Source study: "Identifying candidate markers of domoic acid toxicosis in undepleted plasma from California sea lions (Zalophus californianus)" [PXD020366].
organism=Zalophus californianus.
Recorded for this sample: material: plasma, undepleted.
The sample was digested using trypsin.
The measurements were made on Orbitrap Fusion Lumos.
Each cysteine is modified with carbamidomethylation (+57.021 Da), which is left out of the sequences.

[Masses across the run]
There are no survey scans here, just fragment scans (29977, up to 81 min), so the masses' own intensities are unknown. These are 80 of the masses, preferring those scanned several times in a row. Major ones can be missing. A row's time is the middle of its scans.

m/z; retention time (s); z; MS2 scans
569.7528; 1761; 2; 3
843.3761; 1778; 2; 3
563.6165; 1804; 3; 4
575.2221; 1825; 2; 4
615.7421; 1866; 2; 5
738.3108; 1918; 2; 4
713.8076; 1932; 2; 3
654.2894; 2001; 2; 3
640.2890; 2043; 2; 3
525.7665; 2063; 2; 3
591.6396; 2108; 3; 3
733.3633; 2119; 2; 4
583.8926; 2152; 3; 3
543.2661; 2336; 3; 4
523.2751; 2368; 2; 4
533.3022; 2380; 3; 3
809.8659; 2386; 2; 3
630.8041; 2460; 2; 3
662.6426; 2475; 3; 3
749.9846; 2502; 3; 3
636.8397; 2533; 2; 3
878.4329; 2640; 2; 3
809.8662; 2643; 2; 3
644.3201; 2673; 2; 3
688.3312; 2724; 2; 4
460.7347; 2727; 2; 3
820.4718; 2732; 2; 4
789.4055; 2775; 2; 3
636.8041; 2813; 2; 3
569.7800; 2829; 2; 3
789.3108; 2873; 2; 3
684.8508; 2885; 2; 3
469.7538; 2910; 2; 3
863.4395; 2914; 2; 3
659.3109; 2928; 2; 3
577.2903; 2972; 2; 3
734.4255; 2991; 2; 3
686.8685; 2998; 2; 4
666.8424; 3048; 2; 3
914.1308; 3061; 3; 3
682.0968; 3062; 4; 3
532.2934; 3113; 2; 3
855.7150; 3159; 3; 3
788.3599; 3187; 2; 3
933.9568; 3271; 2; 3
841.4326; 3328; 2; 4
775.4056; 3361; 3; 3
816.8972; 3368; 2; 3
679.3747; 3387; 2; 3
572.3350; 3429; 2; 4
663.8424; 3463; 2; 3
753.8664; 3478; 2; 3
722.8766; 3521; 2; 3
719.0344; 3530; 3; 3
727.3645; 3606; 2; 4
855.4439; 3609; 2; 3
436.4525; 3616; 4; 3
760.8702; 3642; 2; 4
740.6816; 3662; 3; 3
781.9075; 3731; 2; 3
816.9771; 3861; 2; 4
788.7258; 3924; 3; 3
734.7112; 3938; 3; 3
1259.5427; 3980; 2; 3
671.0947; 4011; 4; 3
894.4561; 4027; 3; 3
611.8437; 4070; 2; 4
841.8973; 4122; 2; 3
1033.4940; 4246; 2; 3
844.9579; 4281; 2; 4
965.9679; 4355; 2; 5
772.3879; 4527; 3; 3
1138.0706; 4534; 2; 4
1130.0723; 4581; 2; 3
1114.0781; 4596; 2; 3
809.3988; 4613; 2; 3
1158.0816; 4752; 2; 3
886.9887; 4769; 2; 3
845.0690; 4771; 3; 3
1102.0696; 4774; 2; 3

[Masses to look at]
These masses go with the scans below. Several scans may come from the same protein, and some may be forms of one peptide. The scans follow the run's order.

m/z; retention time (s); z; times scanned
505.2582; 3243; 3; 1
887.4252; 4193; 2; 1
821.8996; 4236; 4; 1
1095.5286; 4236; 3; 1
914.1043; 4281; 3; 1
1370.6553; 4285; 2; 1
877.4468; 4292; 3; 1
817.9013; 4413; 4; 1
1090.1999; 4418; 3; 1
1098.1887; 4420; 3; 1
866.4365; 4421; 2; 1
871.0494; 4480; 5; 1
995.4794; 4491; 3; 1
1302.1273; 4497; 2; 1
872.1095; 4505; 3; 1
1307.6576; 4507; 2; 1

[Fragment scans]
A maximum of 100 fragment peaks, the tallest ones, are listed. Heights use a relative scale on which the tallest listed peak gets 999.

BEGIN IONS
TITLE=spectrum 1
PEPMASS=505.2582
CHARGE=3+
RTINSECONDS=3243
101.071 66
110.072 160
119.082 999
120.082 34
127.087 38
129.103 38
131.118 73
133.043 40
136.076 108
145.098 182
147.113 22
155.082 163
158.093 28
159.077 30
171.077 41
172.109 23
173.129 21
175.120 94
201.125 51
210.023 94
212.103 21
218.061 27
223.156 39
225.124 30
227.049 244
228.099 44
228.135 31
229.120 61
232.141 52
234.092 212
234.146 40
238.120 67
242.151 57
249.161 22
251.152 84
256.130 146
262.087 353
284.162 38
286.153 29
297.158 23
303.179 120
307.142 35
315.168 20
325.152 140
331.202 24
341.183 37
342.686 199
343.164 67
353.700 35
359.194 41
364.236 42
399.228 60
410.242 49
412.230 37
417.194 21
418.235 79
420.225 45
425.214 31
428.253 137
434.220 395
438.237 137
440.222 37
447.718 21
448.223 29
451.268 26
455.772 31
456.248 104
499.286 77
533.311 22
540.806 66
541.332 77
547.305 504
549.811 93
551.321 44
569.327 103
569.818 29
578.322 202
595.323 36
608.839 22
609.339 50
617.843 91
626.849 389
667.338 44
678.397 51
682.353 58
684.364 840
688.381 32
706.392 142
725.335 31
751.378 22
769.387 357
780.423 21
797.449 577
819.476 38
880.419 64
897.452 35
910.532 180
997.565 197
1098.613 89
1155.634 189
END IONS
Peak labels: 110.072 is imm H, 127.087 is int. PG-CO, 133.043 is imm C(cam), 155.082 is int. PG, 158.093 is y1-NH3+, 159.077 is int. GT, 173.129 is int. SL-CO, 175.120 is y1+, 201.125 is int. SL, 223.156 is int. LH-CO, 232.141 is y2+, 234.092 is a2+, 238.120 is int. PGT-H2O, 251.152 is int. LH, 256.130 is int. PGT, 262.087 is b2+, 286.153 is y3-NH3+, 303.179 is y3+, 342.686 is y6++, 343.164 is int. PGTS, 359.194 is int. GTSL, 364.236 is int. LLH, 399.228 is y7++, 417.194 is y4-NH3+, 418.235 is y12+++, 434.220 is y4+, 451.268 is int. SLLH, 455.772 is y8++, 456.248 is int. PGTSL, 499.286 is y9++, 540.806 is y10-H2O++, 547.305 is y5+, 549.811 is y10++, 578.322 is y11++, 617.843 is y12-H2O++, 626.849 is y12++, 667.338 is y6-NH3+, 684.364 is y6+, 780.423 is y7-NH3+, 797.449 is y7+, 910.532 is y8+, 997.565 is y9+, 1098.613 is y10+, 1155.634 is y11+
Peptide: TCPGTSLLHIMAGR
Conf.: confident, 99%
Other candidates: none

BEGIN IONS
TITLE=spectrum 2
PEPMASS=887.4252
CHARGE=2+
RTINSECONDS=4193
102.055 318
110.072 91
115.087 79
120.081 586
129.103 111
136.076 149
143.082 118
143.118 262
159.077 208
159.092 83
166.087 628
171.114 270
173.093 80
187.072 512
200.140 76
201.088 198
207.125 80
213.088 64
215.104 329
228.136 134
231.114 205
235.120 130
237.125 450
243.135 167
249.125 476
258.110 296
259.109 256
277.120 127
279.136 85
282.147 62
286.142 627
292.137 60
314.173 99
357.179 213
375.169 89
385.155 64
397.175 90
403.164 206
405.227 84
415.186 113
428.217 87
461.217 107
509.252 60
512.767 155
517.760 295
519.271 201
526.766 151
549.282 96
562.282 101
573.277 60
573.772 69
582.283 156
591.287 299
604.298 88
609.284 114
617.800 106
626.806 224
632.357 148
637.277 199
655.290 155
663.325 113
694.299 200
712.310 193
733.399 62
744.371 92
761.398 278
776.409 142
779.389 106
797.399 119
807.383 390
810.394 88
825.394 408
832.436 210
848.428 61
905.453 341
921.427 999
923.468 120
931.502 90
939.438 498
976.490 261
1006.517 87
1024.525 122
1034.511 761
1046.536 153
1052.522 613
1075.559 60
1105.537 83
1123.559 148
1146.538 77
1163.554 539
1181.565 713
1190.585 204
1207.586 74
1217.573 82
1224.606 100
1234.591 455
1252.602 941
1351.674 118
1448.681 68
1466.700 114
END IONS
Peak labels: 102.055 is a1+, 110.072 is imm H, 115.087 is int. AA-CO, 120.081 is imm F, 143.082 is int. AA, 143.118 is int. GI-CO, 159.077 is int. DA-CO, 166.087 is y1+, 171.114 is int. GI, 173.093 is int. EA-CO, 187.072 is int. DA, 200.140 is int. IN-CO, 201.088 is int. EA, 207.125 is int. PH-CO, 215.104 is int. VD, 228.136 is int. IN, 235.120 is int. PH, 237.125 is y2+, 243.135 is int. LE, 249.125 is a2+, 258.110 is int. DAA, 259.109 is b2-H2O+, 277.120 is b2+, 286.142 is int. AVD, 314.173 is int. LEA, 357.179 is int. NLE, 403.164 is b4-H2O+, 405.227 is int. PHGI, 415.186 is int. EAVD, 428.217 is int. NLEA, 461.217 is b9-H2O++, 517.760 is b10-H2O++, 519.271 is int. PHGIN, 526.766 is b10++, 582.283 is b11-H2O++, 591.287 is b11++, 617.800 is b12-H2O++, 626.806 is b12++, 632.357 is int. PHGINL, 637.277 is b6-H2O+, 655.290 is b6+, 694.299 is b7-H2O+, 712.310 is b7+, 797.399 is a8+, 807.383 is b8-H2O+, 825.394 is b8+, 921.427 is b9-H2O+, 939.438 is b9+, 1024.525 is a10+, 1034.511 is b10-H2O+, 1052.522 is b10+, 1163.554 is b11-H2O+, 1181.565 is b11+, 1224.606 is a12+, 1234.591 is b12-H2O+, 1252.602 is b12+, 1351.674 is b13+, 1448.681 is b14-H2O+, 1466.700 is b14+
Peptide: EFGSPHGINLEAVDAAF
Conf.: confident, 99%
Other candidates: none

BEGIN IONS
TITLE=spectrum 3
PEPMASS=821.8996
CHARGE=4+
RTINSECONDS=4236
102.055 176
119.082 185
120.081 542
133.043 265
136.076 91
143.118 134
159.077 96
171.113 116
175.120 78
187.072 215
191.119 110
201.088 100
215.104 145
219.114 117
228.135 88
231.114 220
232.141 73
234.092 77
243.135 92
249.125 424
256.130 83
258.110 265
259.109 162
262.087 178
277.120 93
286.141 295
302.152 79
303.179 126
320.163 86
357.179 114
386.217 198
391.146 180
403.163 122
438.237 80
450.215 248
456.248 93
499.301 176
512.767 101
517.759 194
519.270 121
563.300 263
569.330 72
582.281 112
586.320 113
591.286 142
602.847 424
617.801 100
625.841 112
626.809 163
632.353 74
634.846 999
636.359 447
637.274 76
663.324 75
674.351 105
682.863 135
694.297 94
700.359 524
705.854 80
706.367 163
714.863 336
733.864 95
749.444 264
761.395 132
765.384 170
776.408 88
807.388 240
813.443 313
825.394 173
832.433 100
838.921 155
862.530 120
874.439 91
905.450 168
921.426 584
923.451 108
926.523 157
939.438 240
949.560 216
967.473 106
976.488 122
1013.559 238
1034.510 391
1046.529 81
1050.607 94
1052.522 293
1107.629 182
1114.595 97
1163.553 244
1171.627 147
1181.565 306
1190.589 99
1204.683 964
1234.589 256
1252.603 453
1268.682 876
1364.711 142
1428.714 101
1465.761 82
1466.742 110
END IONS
Relative to scan 2, this peptide measures about 1510.73 Da heavier. Shared peaks include that scan's b2+, b8+, b9+, b10+, b11+, b11++, b12+ and b12++.
Peak labels: 102.055 is a1+, 120.081 is imm F, 133.043 is imm C(cam), 143.118 is int. GI-CO, 159.077 is int. GT, 171.113 is int. GI, 175.120 is y1+, 187.072 is int. DA, 191.119 is int. AF-CO, 201.088 is int. EA, 215.104 is int. VD, 219.114 is int. AF, 228.135 is int. IN, 232.141 is y2+, 234.092 is int. TC-CO, 243.135 is int. LE, 249.125 is a2+, 256.130 is int. PGT, 258.110 is int. DAA, 259.109 is b2-H2O+, 262.087 is int. TC, 277.120 is b2+, 286.141 is int. AVD, 302.152 is int. AFT-H2O, 303.179 is y3+, 320.163 is int. AFT, 357.179 is int. NLE, 386.217 is y4-CH4SO+, 403.163 is b4-H2O+, 450.215 is y4+, 456.248 is int. PGTSL, 499.301 is y5-CH4SO+, 517.759 is b10-H2O++, 519.270 is int. PHGIN, 563.300 is y5+, 569.330 is int. PGTSLL, 582.281 is b11-H2O++, 586.320 is y11++, 591.286 is b11++, 602.847 is y12-CH4SO++, 617.801 is b12-H2O++, 625.841 is y12-H2O++, 626.809 is b12++, 632.353 is int. PHGINL, 634.846 is y12++, 636.359 is y6-CH4SO+, 637.274 is b6-H2O+, 682.863 is y13-CH4SO++, 694.297 is b7-H2O+, 700.359 is y6+, 705.854 is y13-H2O++, 714.863 is y13++, 749.444 is y7-CH4SO+, 765.384 is y14++, 807.388 is b8-H2O+, 813.443 is y7+, 825.394 is b8+, 838.921 is y15++, 862.530 is y8-CH4SO+, 874.439 is y16++, 921.426 is b9-H2O+, 926.523 is y8+, 939.438 is b9+, 949.560 is y9-CH4SO+, 967.473 is y18++, 1013.559 is y9+, 1034.510 is b10-H2O+, 1050.607 is y10-CH4SO+, 1052.522 is b10+, 1107.629 is y11-CH4SO+, 1163.553 is b11-H2O+, 1171.627 is y11+, 1181.565 is b11+, 1204.683 is y12-CH4SO+, 1234.589 is b12-H2O+, 1252.603 is b12+, 1268.682 is y12+, 1364.711 is y13-CH4SO+, 1428.714 is y13+, 1465.761 is y14-CH4SO+
Peptide: EFGSPHGINLEAVDAAFTCPGTSLLHIM[Oxidation]AGR
Conf.: confident, 99%
Other candidates: none

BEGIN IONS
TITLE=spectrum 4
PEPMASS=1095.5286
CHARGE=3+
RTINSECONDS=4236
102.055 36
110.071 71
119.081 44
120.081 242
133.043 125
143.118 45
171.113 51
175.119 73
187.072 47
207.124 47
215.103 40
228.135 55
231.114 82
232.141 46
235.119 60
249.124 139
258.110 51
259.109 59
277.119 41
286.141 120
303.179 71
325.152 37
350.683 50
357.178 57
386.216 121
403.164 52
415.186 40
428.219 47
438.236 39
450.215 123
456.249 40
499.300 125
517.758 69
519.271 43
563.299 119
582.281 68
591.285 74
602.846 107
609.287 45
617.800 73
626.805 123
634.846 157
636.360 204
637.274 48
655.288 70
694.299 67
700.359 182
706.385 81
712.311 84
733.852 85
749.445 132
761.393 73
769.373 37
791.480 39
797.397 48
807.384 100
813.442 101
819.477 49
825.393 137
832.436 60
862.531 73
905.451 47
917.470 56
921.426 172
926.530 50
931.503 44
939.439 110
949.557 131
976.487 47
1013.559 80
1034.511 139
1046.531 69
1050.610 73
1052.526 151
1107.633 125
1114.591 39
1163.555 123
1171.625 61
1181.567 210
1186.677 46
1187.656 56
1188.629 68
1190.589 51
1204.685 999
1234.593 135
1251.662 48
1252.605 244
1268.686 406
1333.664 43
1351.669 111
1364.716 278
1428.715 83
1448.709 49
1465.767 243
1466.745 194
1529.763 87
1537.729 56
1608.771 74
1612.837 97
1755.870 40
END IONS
The same neutral mass as scan 3, in a different charge state and at about the same time. Recurring here: that scan's y6+, y7+, y8+, y9+, y11+, y12+, y12++ and y13+.
Peak labels: 102.055 is a1+, 110.071 is imm H, 120.081 is imm F, 133.043 is imm C(cam), 143.118 is int. GI-CO, 171.113 is int. GI, 175.119 is y1+, 187.072 is int. DA, 207.124 is int. PH-CO, 215.103 is int. VD, 228.135 is int. IN, 232.141 is y2+, 235.119 is int. PH, 249.124 is a2+, 258.110 is int. DAA, 259.109 is b2-H2O+, 277.119 is b2+, 286.141 is int. AVD, 303.179 is y3+, 350.683 is y6++, 357.178 is int. NLE, 386.216 is y4-CH4SO+, 403.164 is b4-H2O+, 415.186 is int. EAVD, 428.219 is int. NLEA, 450.215 is y4+, 456.249 is int. PGTSL, 499.300 is y5-CH4SO+, 517.758 is b10-H2O++, 519.271 is int. PHGIN, 563.299 is y5+, 582.281 is b11-H2O++, 591.285 is b11++, 602.846 is y12-CH4SO++, 617.800 is b12-H2O++, 626.805 is b12++, 634.846 is y12++, 636.360 is y6-CH4SO+, 637.274 is b6-H2O+, 655.288 is b6+, 694.299 is b7-H2O+, 700.359 is y6+, 712.311 is b7+, 733.852 is b14++, 749.445 is y7-CH4SO+, 769.373 is b15++, 797.397 is a8+, 807.384 is b8-H2O+, 813.442 is y7+, 825.393 is b8+, 862.531 is y8-CH4SO+, 921.426 is b9-H2O+, 926.530 is y8+, 939.439 is b9+, 949.557 is y9-CH4SO+, 1013.559 is y9+, 1034.511 is b10-H2O+, 1050.610 is y10-CH4SO+, 1052.526 is b10+, 1107.633 is y11-CH4SO+, 1163.555 is b11-H2O+, 1171.625 is y11+, 1181.567 is b11+, 1204.685 is y12-CH4SO+, 1234.593 is b12-H2O+, 1251.662 is y12-NH3+, 1252.605 is b12+, 1268.686 is y12+, 1333.664 is b13-H2O+, 1351.669 is b13+, 1364.716 is y13-CH4SO+, 1428.715 is y13+, 1465.767 is y14-CH4SO+, 1529.763 is y14+, 1537.729 is b15+, 1608.771 is b16+, 1612.837 is y15-CH4SO+
Peptide: EFGSPHGINLEAVDAAFTCPGTSLLHIM[Oxidation]AGR
Conf.: confident, 99%
Other candidates: none

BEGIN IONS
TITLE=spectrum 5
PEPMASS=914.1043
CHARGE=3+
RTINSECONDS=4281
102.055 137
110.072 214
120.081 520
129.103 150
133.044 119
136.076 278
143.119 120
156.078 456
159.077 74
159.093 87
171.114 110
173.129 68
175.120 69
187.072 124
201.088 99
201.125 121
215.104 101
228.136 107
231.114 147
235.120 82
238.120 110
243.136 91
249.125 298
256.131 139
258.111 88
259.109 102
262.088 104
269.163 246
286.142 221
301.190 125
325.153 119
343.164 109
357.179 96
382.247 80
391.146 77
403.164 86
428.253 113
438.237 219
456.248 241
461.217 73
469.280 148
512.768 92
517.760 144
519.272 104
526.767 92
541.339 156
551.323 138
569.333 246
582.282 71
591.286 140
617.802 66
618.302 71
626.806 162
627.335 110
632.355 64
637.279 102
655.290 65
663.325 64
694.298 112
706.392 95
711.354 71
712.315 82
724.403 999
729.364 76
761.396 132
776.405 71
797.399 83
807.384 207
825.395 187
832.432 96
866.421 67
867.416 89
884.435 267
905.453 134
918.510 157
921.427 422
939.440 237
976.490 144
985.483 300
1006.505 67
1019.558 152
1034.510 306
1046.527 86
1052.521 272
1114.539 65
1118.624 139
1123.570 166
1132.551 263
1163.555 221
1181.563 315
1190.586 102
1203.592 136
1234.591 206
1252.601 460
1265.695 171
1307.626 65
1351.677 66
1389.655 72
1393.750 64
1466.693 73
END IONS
Relative to scan 2, the neutral mass is about 966.46 Da heavier. Shared peaks include that scan's b10+, b10++, b11+, b11++, b12+, b12++, b13+ and b14+. Moved by the same mass: scan 2's y1+ to 1132.551 (y10+ here), y2+ to 1203.592 (y11+ here).
Peak labels: 102.055 is a1+, 110.072 is imm H, 120.081 is imm F, 133.044 is imm C(cam), 143.119 is int. GI-CO, 156.078 is y1+, 159.077 is int. GT, 171.114 is int. GI, 173.129 is int. SL-CO, 187.072 is int. DA, 201.088 is int. EA, 201.125 is int. SL, 215.104 is int. VD, 228.136 is int. IN, 235.120 is int. PH, 238.120 is int. PGT-H2O, 243.136 is int. LE, 249.125 is a2+, 256.131 is int. PGT, 258.111 is int. DAA, 259.109 is b2-H2O+, 262.088 is int. TC, 269.163 is y2+, 286.142 is int. AVD, 343.164 is int. PGTS, 357.179 is int. NLE, 382.247 is y3+, 403.164 is b4-H2O+, 456.248 is int. PGTSL, 461.217 is b9-H2O++, 469.280 is y4+, 517.760 is b10-H2O++, 519.272 is int. PHGIN, 526.767 is b10++, 569.333 is int. PGTSLL, 582.282 is b11-H2O++, 591.286 is b11++, 617.802 is b12-H2O++, 618.302 is b12-H2O++ M+1, 626.806 is b12++, 632.355 is int. PHGINL, 637.279 is b6-H2O+, 655.290 is b6+, 694.298 is b7-H2O+, 706.392 is y7-H2O+, 712.315 is b7+, 724.403 is y7+, 797.399 is a8+, 807.384 is b8-H2O+, 825.395 is b8+, 866.421 is y8-H2O+, 884.435 is y8+, 921.427 is b9-H2O+, 939.440 is b9+, 985.483 is y9+, 1006.505 is y19-NH3++, 1034.510 is b10-H2O+, 1052.521 is b10+, 1114.539 is y10-H2O+, 1132.551 is y10+, 1163.555 is b11-H2O+, 1181.563 is b11+, 1203.592 is y11+, 1234.591 is b12-H2O+, 1252.601 is b12+, 1351.677 is b13+, 1389.655 is y13+, 1466.693 is b14+
Peptide: EFGSPHGINLEAVDAAFTCPGTSLLH
Conf.: confident, 99%
Other candidates: none

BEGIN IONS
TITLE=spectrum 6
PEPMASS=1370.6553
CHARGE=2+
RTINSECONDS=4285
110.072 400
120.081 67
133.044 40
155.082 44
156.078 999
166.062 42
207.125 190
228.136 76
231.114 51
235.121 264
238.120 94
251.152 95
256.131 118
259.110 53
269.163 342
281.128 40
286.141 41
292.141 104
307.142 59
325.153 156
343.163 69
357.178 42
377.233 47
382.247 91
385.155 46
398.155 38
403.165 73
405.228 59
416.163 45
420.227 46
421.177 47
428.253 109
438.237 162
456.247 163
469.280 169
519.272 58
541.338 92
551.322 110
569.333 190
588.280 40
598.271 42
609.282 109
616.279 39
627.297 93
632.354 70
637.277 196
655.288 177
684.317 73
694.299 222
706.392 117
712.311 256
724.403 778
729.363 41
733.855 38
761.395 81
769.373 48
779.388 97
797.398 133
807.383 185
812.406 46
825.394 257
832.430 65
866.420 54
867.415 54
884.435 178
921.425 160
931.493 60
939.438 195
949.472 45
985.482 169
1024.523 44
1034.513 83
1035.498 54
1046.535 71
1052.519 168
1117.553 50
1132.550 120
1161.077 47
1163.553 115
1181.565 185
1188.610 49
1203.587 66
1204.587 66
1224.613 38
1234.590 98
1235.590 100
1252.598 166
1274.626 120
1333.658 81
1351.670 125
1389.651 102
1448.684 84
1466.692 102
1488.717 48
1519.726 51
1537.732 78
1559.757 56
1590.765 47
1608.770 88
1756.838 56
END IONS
Same neutral mass as scan 5, in a different charge state and at about the same time. Shared peaks include scan 5's y3+, y4+, y7+, y8+, y9+, y10+, y11+ and y13+.
Peak labels: 110.072 is imm H, 120.081 is imm F, 133.044 is imm C(cam), 155.082 is int. PG, 156.078 is y1+, 207.125 is int. PH-CO, 228.136 is int. IN, 235.121 is int. PH, 238.120 is int. PGT-H2O, 251.152 is y2-H2O+, 256.131 is int. PGT, 259.110 is b2-H2O+, 269.163 is y2+, 286.141 is int. AVD, 292.141 is int. PHG, 343.163 is int. PGTS, 357.178 is int. NLE, 382.247 is y3+, 403.165 is b4-H2O+, 405.228 is int. PHGI, 416.163 is int. TCPG, 421.177 is b4+, 456.247 is int. PGTSL, 469.280 is y4+, 519.272 is int. PHGIN, 569.333 is int. PGTSLL, 632.354 is int. PHGINL, 637.277 is b6-H2O+, 655.288 is b6+, 684.317 is a7+, 694.299 is b7-H2O+, 706.392 is y7-H2O+, 712.311 is b7+, 724.403 is y7+, 733.855 is b14++, 769.373 is b15++, 797.398 is a8+, 807.383 is b8-H2O+, 825.394 is b8+, 866.420 is y8-H2O+, 867.415 is y8-H2O+ M+1, 884.435 is y8+, 921.425 is b9-H2O+, 939.438 is b9+, 949.472 is y18-H2O++, 985.482 is y9+, 1024.523 is a10+, 1034.513 is b10-H2O+, 1035.498 is b10-NH3+, 1052.519 is b10+, 1132.550 is y10+, 1163.553 is b11-H2O+, 1181.565 is b11+, 1203.587 is y11+, 1204.587 is y11+ M+1, 1224.613 is a12+, 1234.590 is b12-H2O+, 1235.590 is b12-H2O+ M+1, 1252.598 is b12+, 1274.626 is y12+, 1333.658 is b13-H2O+, 1351.670 is b13+, 1389.651 is y13+, 1448.684 is b14-H2O+, 1466.692 is b14+, 1488.717 is y14+, 1519.726 is b15-H2O+, 1537.732 is b15+, 1559.757 is y15+, 1590.765 is b16-H2O+, 1608.770 is b16+
Peptide: EFGSPHGINLEAVDAAFTCPGTSLLH
Conf.: confident, 99%
Other candidates: none

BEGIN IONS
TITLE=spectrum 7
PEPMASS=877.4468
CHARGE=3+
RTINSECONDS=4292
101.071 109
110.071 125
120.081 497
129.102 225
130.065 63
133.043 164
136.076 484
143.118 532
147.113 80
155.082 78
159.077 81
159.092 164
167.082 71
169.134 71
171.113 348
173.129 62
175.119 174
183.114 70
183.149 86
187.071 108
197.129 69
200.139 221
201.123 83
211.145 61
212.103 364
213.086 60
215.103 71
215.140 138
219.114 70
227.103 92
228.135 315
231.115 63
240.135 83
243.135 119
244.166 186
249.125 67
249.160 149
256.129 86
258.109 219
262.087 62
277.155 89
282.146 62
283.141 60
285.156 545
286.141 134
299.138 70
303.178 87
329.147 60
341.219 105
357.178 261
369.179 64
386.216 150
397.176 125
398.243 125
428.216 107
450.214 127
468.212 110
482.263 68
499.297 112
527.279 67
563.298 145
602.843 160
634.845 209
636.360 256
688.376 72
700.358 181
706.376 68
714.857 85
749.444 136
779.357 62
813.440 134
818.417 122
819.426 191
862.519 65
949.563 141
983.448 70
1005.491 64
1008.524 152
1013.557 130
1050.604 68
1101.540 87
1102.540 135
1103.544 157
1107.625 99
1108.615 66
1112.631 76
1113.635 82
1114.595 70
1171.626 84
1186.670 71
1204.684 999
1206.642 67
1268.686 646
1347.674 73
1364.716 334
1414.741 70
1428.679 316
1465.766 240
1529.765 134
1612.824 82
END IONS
Compared with scan 4, the neutral mass is about 654.25 Da lighter. The peaks in common include scan 4's y5+, y6+, y7+, y9+, y11+, y12+, y12++ and y14+.
Peak labels: 110.071 is imm H, 120.081 is imm F, 133.043 is imm C(cam), 143.118 is a2+, 171.113 is b2+, 175.119 is y1+, 256.129 is int. PGT, 258.109 is int. DAA, 285.156 is b3+, 286.141 is int. AVD, 303.178 is y3+, 341.219 is int. INL, 357.178 is int. NLE, 386.216 is y4-CH4SO+, 398.243 is b4+, 428.216 is int. NLEA, 450.214 is y4+, 499.297 is y5-CH4SO+, 527.279 is b5+, 563.298 is y5+, 602.843 is y12-CH4SO++, 634.845 is y12++, 636.360 is y6-CH4SO+, 700.358 is y6+, 714.857 is y13++, 749.444 is y7-CH4SO+, 813.440 is y7+, 949.563 is y9-CH4SO+, 1013.557 is y9+, 1050.604 is y10-CH4SO+, 1107.625 is y11-CH4SO+, 1114.595 is y10+, 1171.626 is y11+, 1204.684 is y12-CH4SO+, 1268.686 is y12+, 1364.716 is y13-CH4SO+, 1465.766 is y14-CH4SO+, 1529.765 is y14+, 1612.824 is y15-CH4SO+
Peptide: GINLEAVDAAFTCPGTSLLHIM[Oxidation]AGR
Conf.: probable, 90%
Other candidates: none

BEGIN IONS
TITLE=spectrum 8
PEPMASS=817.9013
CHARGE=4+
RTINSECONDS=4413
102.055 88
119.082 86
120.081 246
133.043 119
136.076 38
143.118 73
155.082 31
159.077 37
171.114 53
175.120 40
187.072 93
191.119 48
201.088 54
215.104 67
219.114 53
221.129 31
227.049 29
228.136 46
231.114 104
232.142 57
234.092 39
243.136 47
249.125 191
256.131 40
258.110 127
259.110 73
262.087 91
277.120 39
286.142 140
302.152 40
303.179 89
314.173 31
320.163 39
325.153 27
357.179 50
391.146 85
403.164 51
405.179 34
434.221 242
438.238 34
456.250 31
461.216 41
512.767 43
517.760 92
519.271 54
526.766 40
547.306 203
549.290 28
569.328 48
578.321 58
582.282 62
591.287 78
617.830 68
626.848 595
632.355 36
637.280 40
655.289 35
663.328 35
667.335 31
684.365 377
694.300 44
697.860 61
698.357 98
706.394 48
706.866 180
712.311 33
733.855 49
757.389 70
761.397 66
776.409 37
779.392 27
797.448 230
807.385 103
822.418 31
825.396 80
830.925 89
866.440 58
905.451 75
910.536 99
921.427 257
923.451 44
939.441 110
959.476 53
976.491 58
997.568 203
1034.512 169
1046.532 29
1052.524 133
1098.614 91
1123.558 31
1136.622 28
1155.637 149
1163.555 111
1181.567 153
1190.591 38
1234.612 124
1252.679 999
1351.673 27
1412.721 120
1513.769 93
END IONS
Against scan 4, the neutral mass is about 15.99 Da lighter. The peaks in common include scan 4's b10+, b11+, b11++, b13+, b14++, y1+, y2+ and y3+. Shifted by that mass: that scan's y4+ to 434.221, y5+ to 547.306, y6+ to 684.365, y7+ to 797.448, y8+ to 910.536.
Peak labels: 102.055 is a1+, 120.081 is imm F, 133.043 is imm C(cam), 143.118 is int. GI-CO, 155.082 is int. PG, 159.077 is int. GT, 171.114 is int. GI, 175.120 is y1+, 187.072 is int. DA, 191.119 is int. AF-CO, 201.088 is int. EA, 215.104 is int. VD, 219.114 is int. AF, 228.136 is int. IN, 232.142 is y2+, 234.092 is int. TC-CO, 243.136 is int. LE, 249.125 is a2+, 256.131 is int. PGT, 258.110 is int. DAA, 259.110 is b2-H2O+, 262.087 is int. TC, 277.120 is b2+, 286.142 is int. AVD, 302.152 is int. AFT-H2O, 303.179 is y3+, 314.173 is int. LEA, 320.163 is int. AFT, 357.179 is int. NLE, 403.164 is b4-H2O+, 405.179 is int. DAAF, 434.221 is y4+, 456.250 is int. PGTSL, 461.216 is b9-H2O++, 517.760 is b10-H2O++, 519.271 is int. PHGIN, 526.766 is b10++, 547.306 is y5+, 578.321 is y11++, 582.282 is b11-H2O++, 591.287 is b11++, 626.848 is y12++, 632.355 is int. PHGINL, 637.280 is b6-H2O+, 655.289 is b6+, 667.335 is y6-NH3+, 684.365 is y6+, 694.300 is b7-H2O+, 697.860 is y13-H2O++, 698.357 is y13-NH3++, 706.866 is y13++, 712.311 is b7+, 733.855 is b14++, 757.389 is y14++, 797.448 is y7+, 807.385 is b8-H2O+, 822.418 is y15-NH3++, 825.396 is b8+, 830.925 is y15++, 866.440 is y16++, 910.536 is y8+, 921.427 is b9-H2O+, 939.441 is b9+, 959.476 is y18++, 997.568 is y9+, 1034.512 is b10-H2O+, 1052.524 is b10+, 1098.614 is y10+, 1155.637 is y11+, 1163.555 is b11-H2O+, 1181.567 is b11+, 1351.673 is b13+, 1412.721 is y13+, 1513.769 is y14+
Peptide: EFGSPHGINLEAVDAAFTCPGTSLLHIMAGR
Conf.: confident, 99%
Other candidates: none

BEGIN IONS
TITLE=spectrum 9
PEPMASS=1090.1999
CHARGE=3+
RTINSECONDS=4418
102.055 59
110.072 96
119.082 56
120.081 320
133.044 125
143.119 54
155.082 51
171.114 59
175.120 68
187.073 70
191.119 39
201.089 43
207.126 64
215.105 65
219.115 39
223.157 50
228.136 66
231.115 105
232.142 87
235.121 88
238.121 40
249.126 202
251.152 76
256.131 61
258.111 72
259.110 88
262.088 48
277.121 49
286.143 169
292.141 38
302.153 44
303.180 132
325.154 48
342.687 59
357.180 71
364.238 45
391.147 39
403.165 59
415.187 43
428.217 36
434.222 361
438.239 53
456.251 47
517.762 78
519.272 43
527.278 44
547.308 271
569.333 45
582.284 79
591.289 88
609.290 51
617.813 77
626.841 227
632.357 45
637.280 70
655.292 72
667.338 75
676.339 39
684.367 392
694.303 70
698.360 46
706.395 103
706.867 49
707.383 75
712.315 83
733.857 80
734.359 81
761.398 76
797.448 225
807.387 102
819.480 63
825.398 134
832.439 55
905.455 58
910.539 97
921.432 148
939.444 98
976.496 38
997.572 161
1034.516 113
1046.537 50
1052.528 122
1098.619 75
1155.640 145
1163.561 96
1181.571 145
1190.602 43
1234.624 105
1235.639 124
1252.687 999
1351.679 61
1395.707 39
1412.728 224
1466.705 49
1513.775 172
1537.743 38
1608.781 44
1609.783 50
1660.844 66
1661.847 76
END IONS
Same neutral mass as scan 8, at another charge and at about the same time. Shared peaks include that scan's y7+, y8+, y9+, y10+, y11+, y13+, y13++ and y14+.
Peak labels: 102.055 is a1+, 110.072 is imm H, 120.081 is imm F, 133.044 is imm C(cam), 143.119 is int. GI-CO, 155.082 is int. PG, 171.114 is int. GI, 175.120 is y1+, 187.073 is int. DA, 191.119 is int. AF-CO, 201.089 is int. EA, 207.126 is int. PH-CO, 215.105 is int. VD, 219.115 is int. AF, 223.157 is int. LH-CO, 228.136 is int. IN, 232.142 is y2+, 235.121 is int. PH, 238.121 is int. PGT-H2O, 249.126 is a2+, 251.152 is int. LH, 256.131 is int. PGT, 258.111 is int. DAA, 259.110 is b2-H2O+, 262.088 is int. TC, 277.121 is b2+, 286.143 is int. AVD, 292.141 is int. PHG, 303.180 is y3+, 342.687 is y6++, 357.180 is int. NLE, 364.238 is int. LLH, 403.165 is b4-H2O+, 415.187 is int. EAVD, 428.217 is int. NLEA, 434.222 is y4+, 456.251 is int. PGTSL, 517.762 is b10-H2O++, 519.272 is int. PHGIN, 547.308 is y5+, 569.333 is int. PGTSLL, 582.284 is b11-H2O++, 591.289 is b11++, 632.357 is int. PHGINL, 637.280 is b6-H2O+, 655.292 is b6+, 667.338 is y6-NH3+, 676.339 is b13++, 684.367 is y6+, 694.303 is b7-H2O+, 698.360 is y13-NH3++, 706.867 is y13++, 712.315 is b7+, 733.857 is b14++, 734.359 is b14++ M+1, 797.448 is y7+, 807.387 is b8-H2O+, 825.398 is b8+, 910.539 is y8+, 921.432 is b9-H2O+, 939.444 is b9+, 997.572 is y9+, 1034.516 is b10-H2O+, 1052.528 is b10+, 1098.619 is y10+, 1155.640 is y11+, 1163.561 is b11-H2O+, 1181.571 is b11+, 1252.687 is y12+, 1351.679 is b13+, 1395.707 is y13-NH3+, 1412.728 is y13+, 1466.705 is b14+, 1513.775 is y14+, 1537.743 is b15+, 1608.781 is b16+, 1609.783 is b16+ M+1, 1660.844 is y15+, 1661.847 is y15+ M+1
Peptide: EFGSPHGINLEAVDAAFTCPGTSLLHIMAGR
Conf.: confident, 99%
Other candidates: none

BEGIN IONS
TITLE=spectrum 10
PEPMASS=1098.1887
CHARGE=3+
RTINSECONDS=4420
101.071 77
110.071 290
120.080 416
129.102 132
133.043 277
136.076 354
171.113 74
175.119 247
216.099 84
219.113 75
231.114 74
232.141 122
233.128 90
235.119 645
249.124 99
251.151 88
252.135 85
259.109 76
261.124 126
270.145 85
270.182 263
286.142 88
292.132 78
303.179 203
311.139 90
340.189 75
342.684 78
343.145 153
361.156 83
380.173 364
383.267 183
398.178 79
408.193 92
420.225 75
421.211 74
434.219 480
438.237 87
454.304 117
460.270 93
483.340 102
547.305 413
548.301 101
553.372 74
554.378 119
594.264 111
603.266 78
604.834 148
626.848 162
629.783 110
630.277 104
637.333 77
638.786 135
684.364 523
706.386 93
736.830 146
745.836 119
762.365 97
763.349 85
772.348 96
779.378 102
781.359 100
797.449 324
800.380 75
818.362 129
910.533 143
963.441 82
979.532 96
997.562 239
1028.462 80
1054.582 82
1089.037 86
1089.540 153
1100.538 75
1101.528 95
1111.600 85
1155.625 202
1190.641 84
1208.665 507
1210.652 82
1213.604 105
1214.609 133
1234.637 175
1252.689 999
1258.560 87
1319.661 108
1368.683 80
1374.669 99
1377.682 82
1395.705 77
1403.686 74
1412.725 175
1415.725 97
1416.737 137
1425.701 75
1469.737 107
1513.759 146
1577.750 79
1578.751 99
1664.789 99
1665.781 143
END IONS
Compared with scan 9, this peptide measures about 23.97 Da heavier. Shared peaks include scan 9's y6++, y7+, y8+, y9+, y11+, y12+, y13+ and y14+. Shifted by that mass, divided by the ion's charge: scan 9's b11++ to 603.266, b14++ to 745.836.
Peak labels: 110.071 is imm H, 120.080 is imm F, 133.043 is imm C(cam), 171.113 is int. GI, 175.119 is y1+, 219.113 is int. AF, 232.141 is y2+, 235.119 is int. PH, 249.124 is a2+, 251.151 is int. LH, 259.109 is b2-H2O+, 286.142 is int. AVD, 292.132 is int. FGS, 303.179 is y3+, 342.684 is y6++, 434.219 is y4+, 547.305 is y5+, 594.264 is b11-H2O++, 603.266 is b11++, 626.848 is y12++, 629.783 is b12-H2O++, 630.277 is b12-NH3++, 638.786 is b12++, 684.364 is y6+, 736.830 is b14-H2O++, 745.836 is b14++, 772.348 is b15-H2O++, 781.359 is b15++, 797.449 is y7+, 910.533 is y8+, 997.562 is y9+, 1155.625 is y11+, 1252.689 is y12+, 1258.560 is b12-H2O+, 1319.661 is y25++, 1395.705 is y13-NH3+, 1412.725 is y13+, 1513.759 is y14+
Peptide: EFGSPHGINLEAVDAAFTCPGTSLLHIMAGR and an aluminium ion in place of three protons (+23.958 Da), position not fixed by the fragments
Conf.: probable, 90%
Other candidates: none

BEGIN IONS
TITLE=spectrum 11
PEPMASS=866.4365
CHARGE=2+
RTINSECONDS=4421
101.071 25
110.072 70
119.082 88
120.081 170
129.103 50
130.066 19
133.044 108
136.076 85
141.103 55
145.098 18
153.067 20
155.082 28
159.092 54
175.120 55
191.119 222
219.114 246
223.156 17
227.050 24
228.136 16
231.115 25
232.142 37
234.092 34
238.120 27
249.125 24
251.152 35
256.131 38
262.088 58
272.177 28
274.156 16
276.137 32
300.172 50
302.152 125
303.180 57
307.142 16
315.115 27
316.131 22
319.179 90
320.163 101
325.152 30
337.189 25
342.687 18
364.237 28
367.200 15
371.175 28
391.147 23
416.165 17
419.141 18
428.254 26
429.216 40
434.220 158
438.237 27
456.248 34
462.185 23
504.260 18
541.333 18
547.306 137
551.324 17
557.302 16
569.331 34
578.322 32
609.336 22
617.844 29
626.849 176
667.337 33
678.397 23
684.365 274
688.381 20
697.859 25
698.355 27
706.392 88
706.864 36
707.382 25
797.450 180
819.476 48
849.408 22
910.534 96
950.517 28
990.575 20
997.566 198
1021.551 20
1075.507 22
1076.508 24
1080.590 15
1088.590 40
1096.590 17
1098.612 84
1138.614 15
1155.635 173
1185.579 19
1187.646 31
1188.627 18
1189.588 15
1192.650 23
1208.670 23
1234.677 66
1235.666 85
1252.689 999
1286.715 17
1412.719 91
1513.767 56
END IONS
Relative to scan 1, this peptide measures about 218.11 Da heavier. The peaks in common include that scan's y6+, y7+, y8+, y9+, y10+, y11+, y11++ and y12++.
Peak labels: 110.072 is imm H, 120.081 is imm F, 133.044 is imm C(cam), 155.082 is int. PG, 175.120 is y1+, 191.119 is a2+, 219.114 is b2+, 223.156 is int. LH-CO, 231.115 is int. FT-H2O, 232.142 is y2+, 234.092 is int. TC-CO, 238.120 is int. PGT-H2O, 249.125 is int. FT, 251.152 is int. LH, 256.131 is int. PGT, 262.088 is int. TC, 302.152 is b3-H2O+, 303.180 is y3+, 315.115 is int. CPG, 320.163 is b3+, 364.237 is int. LLH, 416.165 is int. TCPG, 434.220 is y4+, 456.248 is int. PGTSL, 462.185 is b4-H2O+, 547.306 is y5+, 569.331 is int. PGTSLL, 578.322 is y11++, 617.844 is y12-H2O++, 626.849 is y12++, 667.337 is y6-NH3+, 684.365 is y6+, 697.859 is y13-H2O++, 698.355 is y13-NH3++, 706.864 is y13++, 797.450 is y7+, 910.534 is y8+, 997.566 is y9+, 1098.612 is y10+, 1138.614 is y11-NH3+, 1155.635 is y11+, 1185.579 is b11+, 1234.677 is y12-H2O+, 1235.666 is y12-NH3+, 1252.689 is y12+, 1412.719 is y13+, 1513.767 is y14+
Peptide: AFTCPGTSLLHIMAGR
Conf.: confident, 99%
Other candidates: none

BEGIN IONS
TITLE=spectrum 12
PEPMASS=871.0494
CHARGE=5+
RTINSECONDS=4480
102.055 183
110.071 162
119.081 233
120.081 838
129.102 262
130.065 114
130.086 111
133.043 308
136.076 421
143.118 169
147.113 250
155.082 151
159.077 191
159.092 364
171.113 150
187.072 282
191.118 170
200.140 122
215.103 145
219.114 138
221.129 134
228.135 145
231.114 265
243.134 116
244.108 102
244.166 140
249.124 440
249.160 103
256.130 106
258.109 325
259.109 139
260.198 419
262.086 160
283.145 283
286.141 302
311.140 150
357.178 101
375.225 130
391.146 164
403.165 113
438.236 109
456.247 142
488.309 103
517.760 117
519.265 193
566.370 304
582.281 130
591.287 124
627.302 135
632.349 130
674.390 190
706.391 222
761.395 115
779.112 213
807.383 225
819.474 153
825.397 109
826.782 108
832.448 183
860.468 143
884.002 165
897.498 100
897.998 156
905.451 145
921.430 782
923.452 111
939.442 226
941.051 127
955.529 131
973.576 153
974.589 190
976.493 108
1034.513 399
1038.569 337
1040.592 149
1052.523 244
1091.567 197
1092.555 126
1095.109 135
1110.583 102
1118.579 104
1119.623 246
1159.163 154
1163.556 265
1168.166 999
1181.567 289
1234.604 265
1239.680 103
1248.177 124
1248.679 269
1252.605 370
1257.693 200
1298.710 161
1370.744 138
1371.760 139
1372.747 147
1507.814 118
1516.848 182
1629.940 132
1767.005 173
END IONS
Against scan 9, the neutral mass is about 1082.63 Da heavier. The peaks in common include scan 9's b8+, b9+, b10+, b11+ and b11++. Moved by the same mass, divided by the ion's charge: that scan's y4+ to 1516.848 (y12+ here), y5+ to 1629.940 (y13+ here), y6+ to 1767.005 (y14+ here), y6++ to 884.002 (y14++ here), y13++ to 1248.177 (y21++ here).
Peak labels: 102.055 is a1+, 110.071 is imm H, 120.081 is imm F, 129.102 is y1-H2O+, 130.086 is y1-NH3+, 133.043 is imm C(cam), 143.118 is int. GI-CO, 147.113 is y1+, 155.082 is int. PG, 159.077 is int. GT, 159.092 is imm W, 171.113 is int. GI, 187.072 is int. DA, 191.118 is int. AF-CO, 200.140 is int. IN-CO, 215.103 is int. VD, 219.114 is int. AF, 228.135 is int. IN, 243.134 is int. LE, 249.124 is a2+, 256.130 is int. PGT, 258.109 is int. DAA, 259.109 is b2-H2O+, 260.198 is y2+, 262.086 is int. TC, 286.141 is int. AVD, 357.178 is int. NLE, 375.225 is y3+, 403.165 is b4-H2O+, 456.247 is int. PGTSL, 488.309 is y4+, 517.760 is b10-H2O++, 582.281 is b11-H2O++, 591.287 is b11++, 674.390 is y5+, 779.112 is y20+++, 807.383 is b8-H2O+, 825.397 is b8+, 832.448 is y21+++, 860.468 is y6+, 884.002 is y14++, 921.430 is b9-H2O+, 939.442 is b9+, 955.529 is y7-H2O+, 1034.513 is b10-H2O+, 1040.592 is y17++, 1052.523 is b10+, 1119.623 is y19++, 1159.163 is y20-H2O++, 1163.556 is b11-H2O+, 1168.166 is y20++, 1181.567 is b11+, 1234.604 is b12-H2O+, 1239.680 is y21-NH3++, 1248.177 is y21++, 1248.679 is y21++ M+1, 1252.605 is b12+, 1298.710 is y22++, 1516.848 is y12+, 1629.940 is y13+, 1767.005 is y14+
Peptide: EFGSPHGINLEAVDAAFTCPGTSLLHIMAGRKLWWLDLK
Conf.: confident, 99%
Other candidates: none

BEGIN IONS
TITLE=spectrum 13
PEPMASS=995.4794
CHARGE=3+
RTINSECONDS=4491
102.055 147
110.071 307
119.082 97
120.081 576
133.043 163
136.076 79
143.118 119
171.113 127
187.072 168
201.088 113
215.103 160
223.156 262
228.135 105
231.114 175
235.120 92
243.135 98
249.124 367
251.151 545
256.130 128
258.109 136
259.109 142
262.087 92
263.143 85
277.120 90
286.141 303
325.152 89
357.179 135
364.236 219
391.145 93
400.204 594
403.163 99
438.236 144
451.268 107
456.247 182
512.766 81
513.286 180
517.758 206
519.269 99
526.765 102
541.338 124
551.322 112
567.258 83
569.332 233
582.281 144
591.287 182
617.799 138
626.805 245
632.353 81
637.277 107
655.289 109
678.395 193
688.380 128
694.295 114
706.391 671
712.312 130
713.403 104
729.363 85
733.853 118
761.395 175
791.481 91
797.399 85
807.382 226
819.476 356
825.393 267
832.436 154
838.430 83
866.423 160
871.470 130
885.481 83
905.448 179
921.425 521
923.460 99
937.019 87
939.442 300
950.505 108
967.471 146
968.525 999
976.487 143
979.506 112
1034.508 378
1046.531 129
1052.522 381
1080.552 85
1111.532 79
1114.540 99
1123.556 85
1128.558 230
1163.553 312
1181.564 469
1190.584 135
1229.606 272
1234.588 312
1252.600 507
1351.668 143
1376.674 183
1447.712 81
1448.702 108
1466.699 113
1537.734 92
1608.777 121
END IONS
Compared with scan 6, this peptide measures about 244.12 Da heavier. The peaks in common include that scan's b10+, b11+, b12+, b13+, b14+, b14++, b15+ and b16+. Shifted by that mass: scan 6's y1+ to 400.204 (y3+ here), y2+ to 513.286 (y4+ here), y4+ to 713.403 (y6+ here), y7+ to 968.525 (y9+ here), y8+ to 1128.558 (y10+ here).
Peak labels: 102.055 is a1+, 110.071 is imm H, 120.081 is imm F, 133.043 is imm C(cam), 143.118 is int. GI-CO, 171.113 is int. GI, 187.072 is int. DA, 201.088 is int. EA, 215.103 is int. VD, 223.156 is int. LH-CO, 228.135 is int. IN, 235.120 is int. PH, 243.135 is int. LE, 249.124 is a2+, 251.151 is int. LH, 256.130 is int. PGT, 258.109 is int. DAA, 259.109 is b2-H2O+, 262.087 is int. TC, 263.143 is y2+, 277.120 is b2+, 286.141 is int. AVD, 357.179 is int. NLE, 364.236 is int. LLH, 400.204 is y3+, 403.163 is b4-H2O+, 451.268 is int. SLLH, 456.247 is int. PGTSL, 513.286 is y4+, 517.758 is b10-H2O++, 519.269 is int. PHGIN, 526.765 is b10++, 569.332 is int. PGTSLL, 582.281 is b11-H2O++, 591.287 is b11++, 617.799 is b12-H2O++, 626.805 is b12++, 632.353 is int. PHGINL, 637.277 is b6-H2O+, 655.289 is b6+, 694.295 is b7-H2O+, 712.312 is b7+, 713.403 is y6+, 733.853 is b14++, 797.399 is a8+, 807.382 is b8-H2O+, 825.393 is b8+, 871.470 is y8+, 921.425 is b9-H2O+, 939.442 is b9+, 968.525 is y9+, 1034.508 is b10-H2O+, 1052.522 is b10+, 1128.558 is y10+, 1163.553 is b11-H2O+, 1181.564 is b11+, 1229.606 is y11+, 1234.588 is b12-H2O+, 1252.600 is b12+, 1351.668 is b13+, 1376.674 is y12+, 1447.712 is y13+, 1466.699 is b14+, 1537.734 is b15+, 1608.777 is b16+
Peptide: EFGSPHGINLEAVDAAFTCPGTSLLHIM
Conf.: confident, 99%
Other candidates: none

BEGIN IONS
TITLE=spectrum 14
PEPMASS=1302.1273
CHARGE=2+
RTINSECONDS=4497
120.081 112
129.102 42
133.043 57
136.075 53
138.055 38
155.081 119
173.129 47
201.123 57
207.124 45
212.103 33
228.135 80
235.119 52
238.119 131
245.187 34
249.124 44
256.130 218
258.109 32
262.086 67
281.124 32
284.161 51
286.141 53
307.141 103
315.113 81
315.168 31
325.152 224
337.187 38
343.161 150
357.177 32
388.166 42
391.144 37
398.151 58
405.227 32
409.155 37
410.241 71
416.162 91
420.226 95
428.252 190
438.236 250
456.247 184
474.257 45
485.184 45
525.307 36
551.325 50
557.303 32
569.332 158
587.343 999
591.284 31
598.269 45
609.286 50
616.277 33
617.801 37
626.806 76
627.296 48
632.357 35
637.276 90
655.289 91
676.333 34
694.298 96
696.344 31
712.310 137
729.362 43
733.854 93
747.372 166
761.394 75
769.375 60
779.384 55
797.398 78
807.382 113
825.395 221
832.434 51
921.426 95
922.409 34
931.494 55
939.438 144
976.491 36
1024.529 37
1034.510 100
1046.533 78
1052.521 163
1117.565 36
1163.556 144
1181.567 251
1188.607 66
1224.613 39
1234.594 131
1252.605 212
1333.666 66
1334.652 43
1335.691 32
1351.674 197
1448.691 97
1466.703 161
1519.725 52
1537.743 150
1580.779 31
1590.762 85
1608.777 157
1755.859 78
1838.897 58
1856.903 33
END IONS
Compared with scan 5, the neutral mass is about 137.05 Da lighter. Recurring here: scan 5's b8+, b9+, b10+, b11+, b12+, b12++, b13+ and b14+. Shifted by that mass: that scan's y7+ to 587.343 (y6+ here), y8+ to 747.372 (y7+ here).
Peak labels: 120.081 is imm F, 133.043 is imm C(cam), 155.081 is int. PG, 173.129 is int. SL-CO, 201.123 is int. SL, 207.124 is int. PH-CO, 228.135 is int. IN, 235.119 is int. PH, 238.119 is int. PGT-H2O, 245.187 is y2+, 249.124 is a2+, 256.130 is int. PGT, 258.109 is int. DAA, 262.086 is int. TC, 286.141 is int. AVD, 315.113 is int. CPG, 343.161 is int. PGTS, 357.177 is int. NLE, 391.144 is int. FTC-H2O, 405.227 is int. PHGI, 409.155 is int. FTC, 416.162 is int. TCPG, 456.247 is int. PGTSL, 569.332 is y6-H2O+, 587.343 is y6+, 617.801 is b12-H2O++, 626.806 is b12++, 627.296 is a6+, 632.357 is int. PHGINL, 637.276 is b6-H2O+, 655.289 is b6+, 694.298 is b7-H2O+, 712.310 is b7+, 729.362 is y7-H2O+, 733.854 is b14++, 747.372 is y7+, 769.375 is b15++, 797.398 is a8+, 807.382 is b8-H2O+, 825.395 is b8+, 921.426 is b9-H2O+, 922.409 is b9-NH3+, 939.438 is b9+, 1024.529 is a10+, 1034.510 is b10-H2O+, 1052.521 is b10+, 1163.556 is b11-H2O+, 1181.567 is b11+, 1224.613 is a12+, 1234.594 is b12-H2O+, 1252.605 is b12+, 1333.666 is b13-H2O+, 1334.652 is b13-NH3+, 1351.674 is b13+, 1448.691 is b14-H2O+, 1466.703 is b14+, 1519.725 is b15-H2O+, 1537.743 is b15+, 1580.779 is a16+, 1590.762 is b16-H2O+, 1608.777 is b16+, 1755.859 is b17+, 1838.897 is b18-H2O+, 1856.903 is b18+
Peptide: EFGSPHGINLEAVDAAFTCPGTSLL
Conf.: confident, 99%
Other candidates: none

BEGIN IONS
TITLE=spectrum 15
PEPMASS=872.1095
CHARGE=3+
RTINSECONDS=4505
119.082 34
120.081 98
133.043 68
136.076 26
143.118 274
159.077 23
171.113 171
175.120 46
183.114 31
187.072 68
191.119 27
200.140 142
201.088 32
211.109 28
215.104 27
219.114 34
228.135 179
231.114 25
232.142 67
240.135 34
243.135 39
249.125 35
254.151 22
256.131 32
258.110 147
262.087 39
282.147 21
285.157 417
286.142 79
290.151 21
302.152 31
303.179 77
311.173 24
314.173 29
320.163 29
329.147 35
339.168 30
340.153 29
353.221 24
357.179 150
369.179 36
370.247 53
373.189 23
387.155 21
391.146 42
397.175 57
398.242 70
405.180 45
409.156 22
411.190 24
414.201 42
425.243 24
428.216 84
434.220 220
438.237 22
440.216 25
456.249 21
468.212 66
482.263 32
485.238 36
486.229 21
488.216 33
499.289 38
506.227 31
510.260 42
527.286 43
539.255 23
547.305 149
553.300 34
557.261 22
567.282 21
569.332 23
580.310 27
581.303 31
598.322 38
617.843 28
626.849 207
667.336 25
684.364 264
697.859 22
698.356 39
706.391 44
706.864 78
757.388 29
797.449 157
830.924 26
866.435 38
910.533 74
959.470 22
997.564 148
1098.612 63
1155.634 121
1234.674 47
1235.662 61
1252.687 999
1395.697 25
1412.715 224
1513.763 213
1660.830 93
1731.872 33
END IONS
Relative to scan 7, this peptide measures about 16.01 Da lighter. The peaks in common include scan 7's b2+, b3+, b4+, b5+, y1+ and y3+. Moved by the same mass, divided by the ion's charge: that scan's y9+ to 997.564, y11+ to 1155.634, y12+ to 1252.687, y12++ to 626.849, y13++ to 706.864.
Peak labels: 120.081 is imm F, 133.043 is imm C(cam), 143.118 is a2+, 159.077 is int. GT, 171.113 is b2+, 175.120 is y1+, 187.072 is int. DA, 191.119 is int. AF-CO, 200.140 is int. IN-CO, 201.088 is int. EA, 215.104 is int. VD, 219.114 is int. AF, 228.135 is int. IN, 231.114 is int. FT-H2O, 232.142 is y2+, 243.135 is int. LE, 249.125 is int. FT, 256.131 is int. PGT, 258.110 is int. DAA, 262.087 is int. TC, 285.157 is b3+, 286.142 is int. AVD, 290.151 is int. AAF, 302.152 is int. AFT-H2O, 303.179 is y3+, 314.173 is int. LEA, 320.163 is int. AFT, 339.168 is int. NLE-H2O, 357.179 is int. NLE, 370.247 is a4+, 373.189 is int. IMAG, 391.146 is int. FTC-H2O, 398.242 is b4+, 405.180 is int. DAAF, 409.156 is int. FTC, 428.216 is int. NLEA, 434.220 is y4+, 456.249 is int. PGTSL, 499.289 is y9++, 510.260 is b5-NH3+, 527.286 is b5+, 547.305 is y5+, 569.332 is int. PGTSLL, 580.310 is b6-H2O+, 598.322 is b6+, 617.843 is y12-H2O++, 626.849 is y12++, 667.336 is y6-NH3+, 684.364 is y6+, 697.859 is y13-H2O++, 698.356 is y13-NH3++, 706.864 is y13++, 757.388 is y14++, 797.449 is y7+, 830.924 is y15++, 866.435 is y16++, 910.533 is y8+, 959.470 is y18++, 997.564 is y9+, 1098.612 is y10+, 1155.634 is y11+, 1234.674 is y12-H2O+, 1235.662 is y12-NH3+, 1252.687 is y12+, 1395.697 is y13-NH3+, 1412.715 is y13+, 1513.763 is y14+, 1660.830 is y15+, 1731.872 is y16+
Peptide: GINLEAVDAAFTCPGTSLLHIMAGR
Conf.: confident, 99%
Other candidates: none

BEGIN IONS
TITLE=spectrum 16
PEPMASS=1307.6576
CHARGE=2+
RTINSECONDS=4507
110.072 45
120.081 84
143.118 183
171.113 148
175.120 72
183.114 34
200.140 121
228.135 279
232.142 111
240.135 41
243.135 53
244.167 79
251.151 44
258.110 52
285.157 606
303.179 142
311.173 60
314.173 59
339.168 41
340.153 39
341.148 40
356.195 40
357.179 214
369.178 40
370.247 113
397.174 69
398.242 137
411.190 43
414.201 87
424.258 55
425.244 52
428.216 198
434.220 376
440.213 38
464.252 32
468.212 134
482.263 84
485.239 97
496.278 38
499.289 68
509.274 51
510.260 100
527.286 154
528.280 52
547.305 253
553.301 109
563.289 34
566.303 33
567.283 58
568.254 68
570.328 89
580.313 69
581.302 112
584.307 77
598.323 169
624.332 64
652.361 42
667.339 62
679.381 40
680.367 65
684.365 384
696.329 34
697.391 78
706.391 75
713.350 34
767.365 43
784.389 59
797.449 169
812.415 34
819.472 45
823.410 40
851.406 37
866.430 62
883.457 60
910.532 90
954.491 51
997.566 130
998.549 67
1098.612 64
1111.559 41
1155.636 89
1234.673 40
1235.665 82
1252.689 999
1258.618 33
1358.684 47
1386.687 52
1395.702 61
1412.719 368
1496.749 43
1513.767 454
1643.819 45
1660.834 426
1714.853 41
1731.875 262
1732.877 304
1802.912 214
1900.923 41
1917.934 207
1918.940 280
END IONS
The same neutral mass as scan 15, in a different charge state and at about the same time. Shared peaks include scan 15's y9+, y10+, y11+, y12+, y13+, y14+, y15+ and y16+.
Peak labels: 110.072 is imm H, 120.081 is imm F, 143.118 is a2+, 171.113 is b2+, 175.120 is y1+, 200.140 is int. IN-CO, 228.135 is int. IN, 232.142 is y2+, 243.135 is int. LE, 251.151 is int. LH, 258.110 is int. DAA, 285.157 is b3+, 303.179 is y3+, 314.173 is int. LEA, 339.168 is int. NLE-H2O, 357.179 is int. NLE, 370.247 is a4+, 398.242 is b4+, 428.216 is int. NLEA, 434.220 is y4+, 499.289 is a5+, 509.274 is b5-H2O+, 510.260 is b5-NH3+, 527.286 is b5+, 547.305 is y5+, 570.328 is a6+, 580.313 is b6-H2O+, 598.323 is b6+, 667.339 is y6-NH3+, 679.381 is b7-H2O+, 680.367 is b7-NH3+, 684.365 is y6+, 697.391 is b7+, 797.449 is y7+, 812.415 is b8+, 883.457 is b9+, 910.532 is y8+, 954.491 is b10+, 997.566 is y9+, 1098.612 is y10+, 1155.636 is y11+, 1234.673 is y12-H2O+, 1235.665 is y12-NH3+, 1252.689 is y12+, 1395.702 is y13-NH3+, 1412.719 is y13+, 1496.749 is y14-NH3+, 1513.767 is y14+, 1643.819 is y15-NH3+, 1660.834 is y15+, 1714.853 is y16-NH3+, 1731.875 is y16+, 1732.877 is y16+ M+1, 1802.912 is y17+, 1900.923 is y18-NH3+, 1917.934 is y18+, 1918.940 is y18+ M+1
Peptide: GINLEAVDAAFTCPGTSLLHIMAGR
Conf.: confident, 99%
Other candidates: none

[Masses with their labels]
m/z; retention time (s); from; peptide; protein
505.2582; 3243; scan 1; TCPGTSLLHIMAGR; HPX
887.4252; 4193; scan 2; EFGSPHGINLEAVDAAF; HPX
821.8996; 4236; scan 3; EFGSPHGINLEAVDAAFTCPGTSLLHIM[Oxidation]AGR; HPX
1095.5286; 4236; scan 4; EFGSPHGINLEAVDAAFTCPGTSLLHIM[Oxidation]AGR; HPX
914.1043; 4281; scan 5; EFGSPHGINLEAVDAAFTCPGTSLLH; HPX
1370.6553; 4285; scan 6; EFGSPHGINLEAVDAAFTCPGTSLLH; HPX
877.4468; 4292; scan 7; GINLEAVDAAFTCPGTSLLHIM[Oxidation]AGR; HPX
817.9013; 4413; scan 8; EFGSPHGINLEAVDAAFTCPGTSLLHIMAGR; HPX
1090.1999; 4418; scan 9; EFGSPHGINLEAVDAAFTCPGTSLLHIMAGR; HPX
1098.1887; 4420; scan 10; EFGSPHGINLEAVDAAFTCPGTSLLHIMAGR and an aluminium ion in place of three protons (+23.958 Da), position not fixed by the fragments; HPX
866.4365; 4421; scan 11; AFTCPGTSLLHIMAGR; HPX
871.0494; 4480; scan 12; EFGSPHGINLEAVDAAFTCPGTSLLHIMAGRKLWWLDLK; HPX
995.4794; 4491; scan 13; EFGSPHGINLEAVDAAFTCPGTSLLHIM; HPX
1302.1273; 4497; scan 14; EFGSPHGINLEAVDAAFTCPGTSLL; HPX
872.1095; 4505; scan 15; GINLEAVDAAFTCPGTSLLHIMAGR; HPX
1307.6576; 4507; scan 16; GINLEAVDAAFTCPGTSLLHIMAGR; HPX

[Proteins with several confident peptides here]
- Scans 1, 2, 3, 4, 5, 6, 7, 8, 9, 10, 11, 12, 13, 14, 15 and 16: 9 peptides of Hemopexin (HPX, A0A6J2C3G1). These scans cover residues 349-387 of its 463 residues.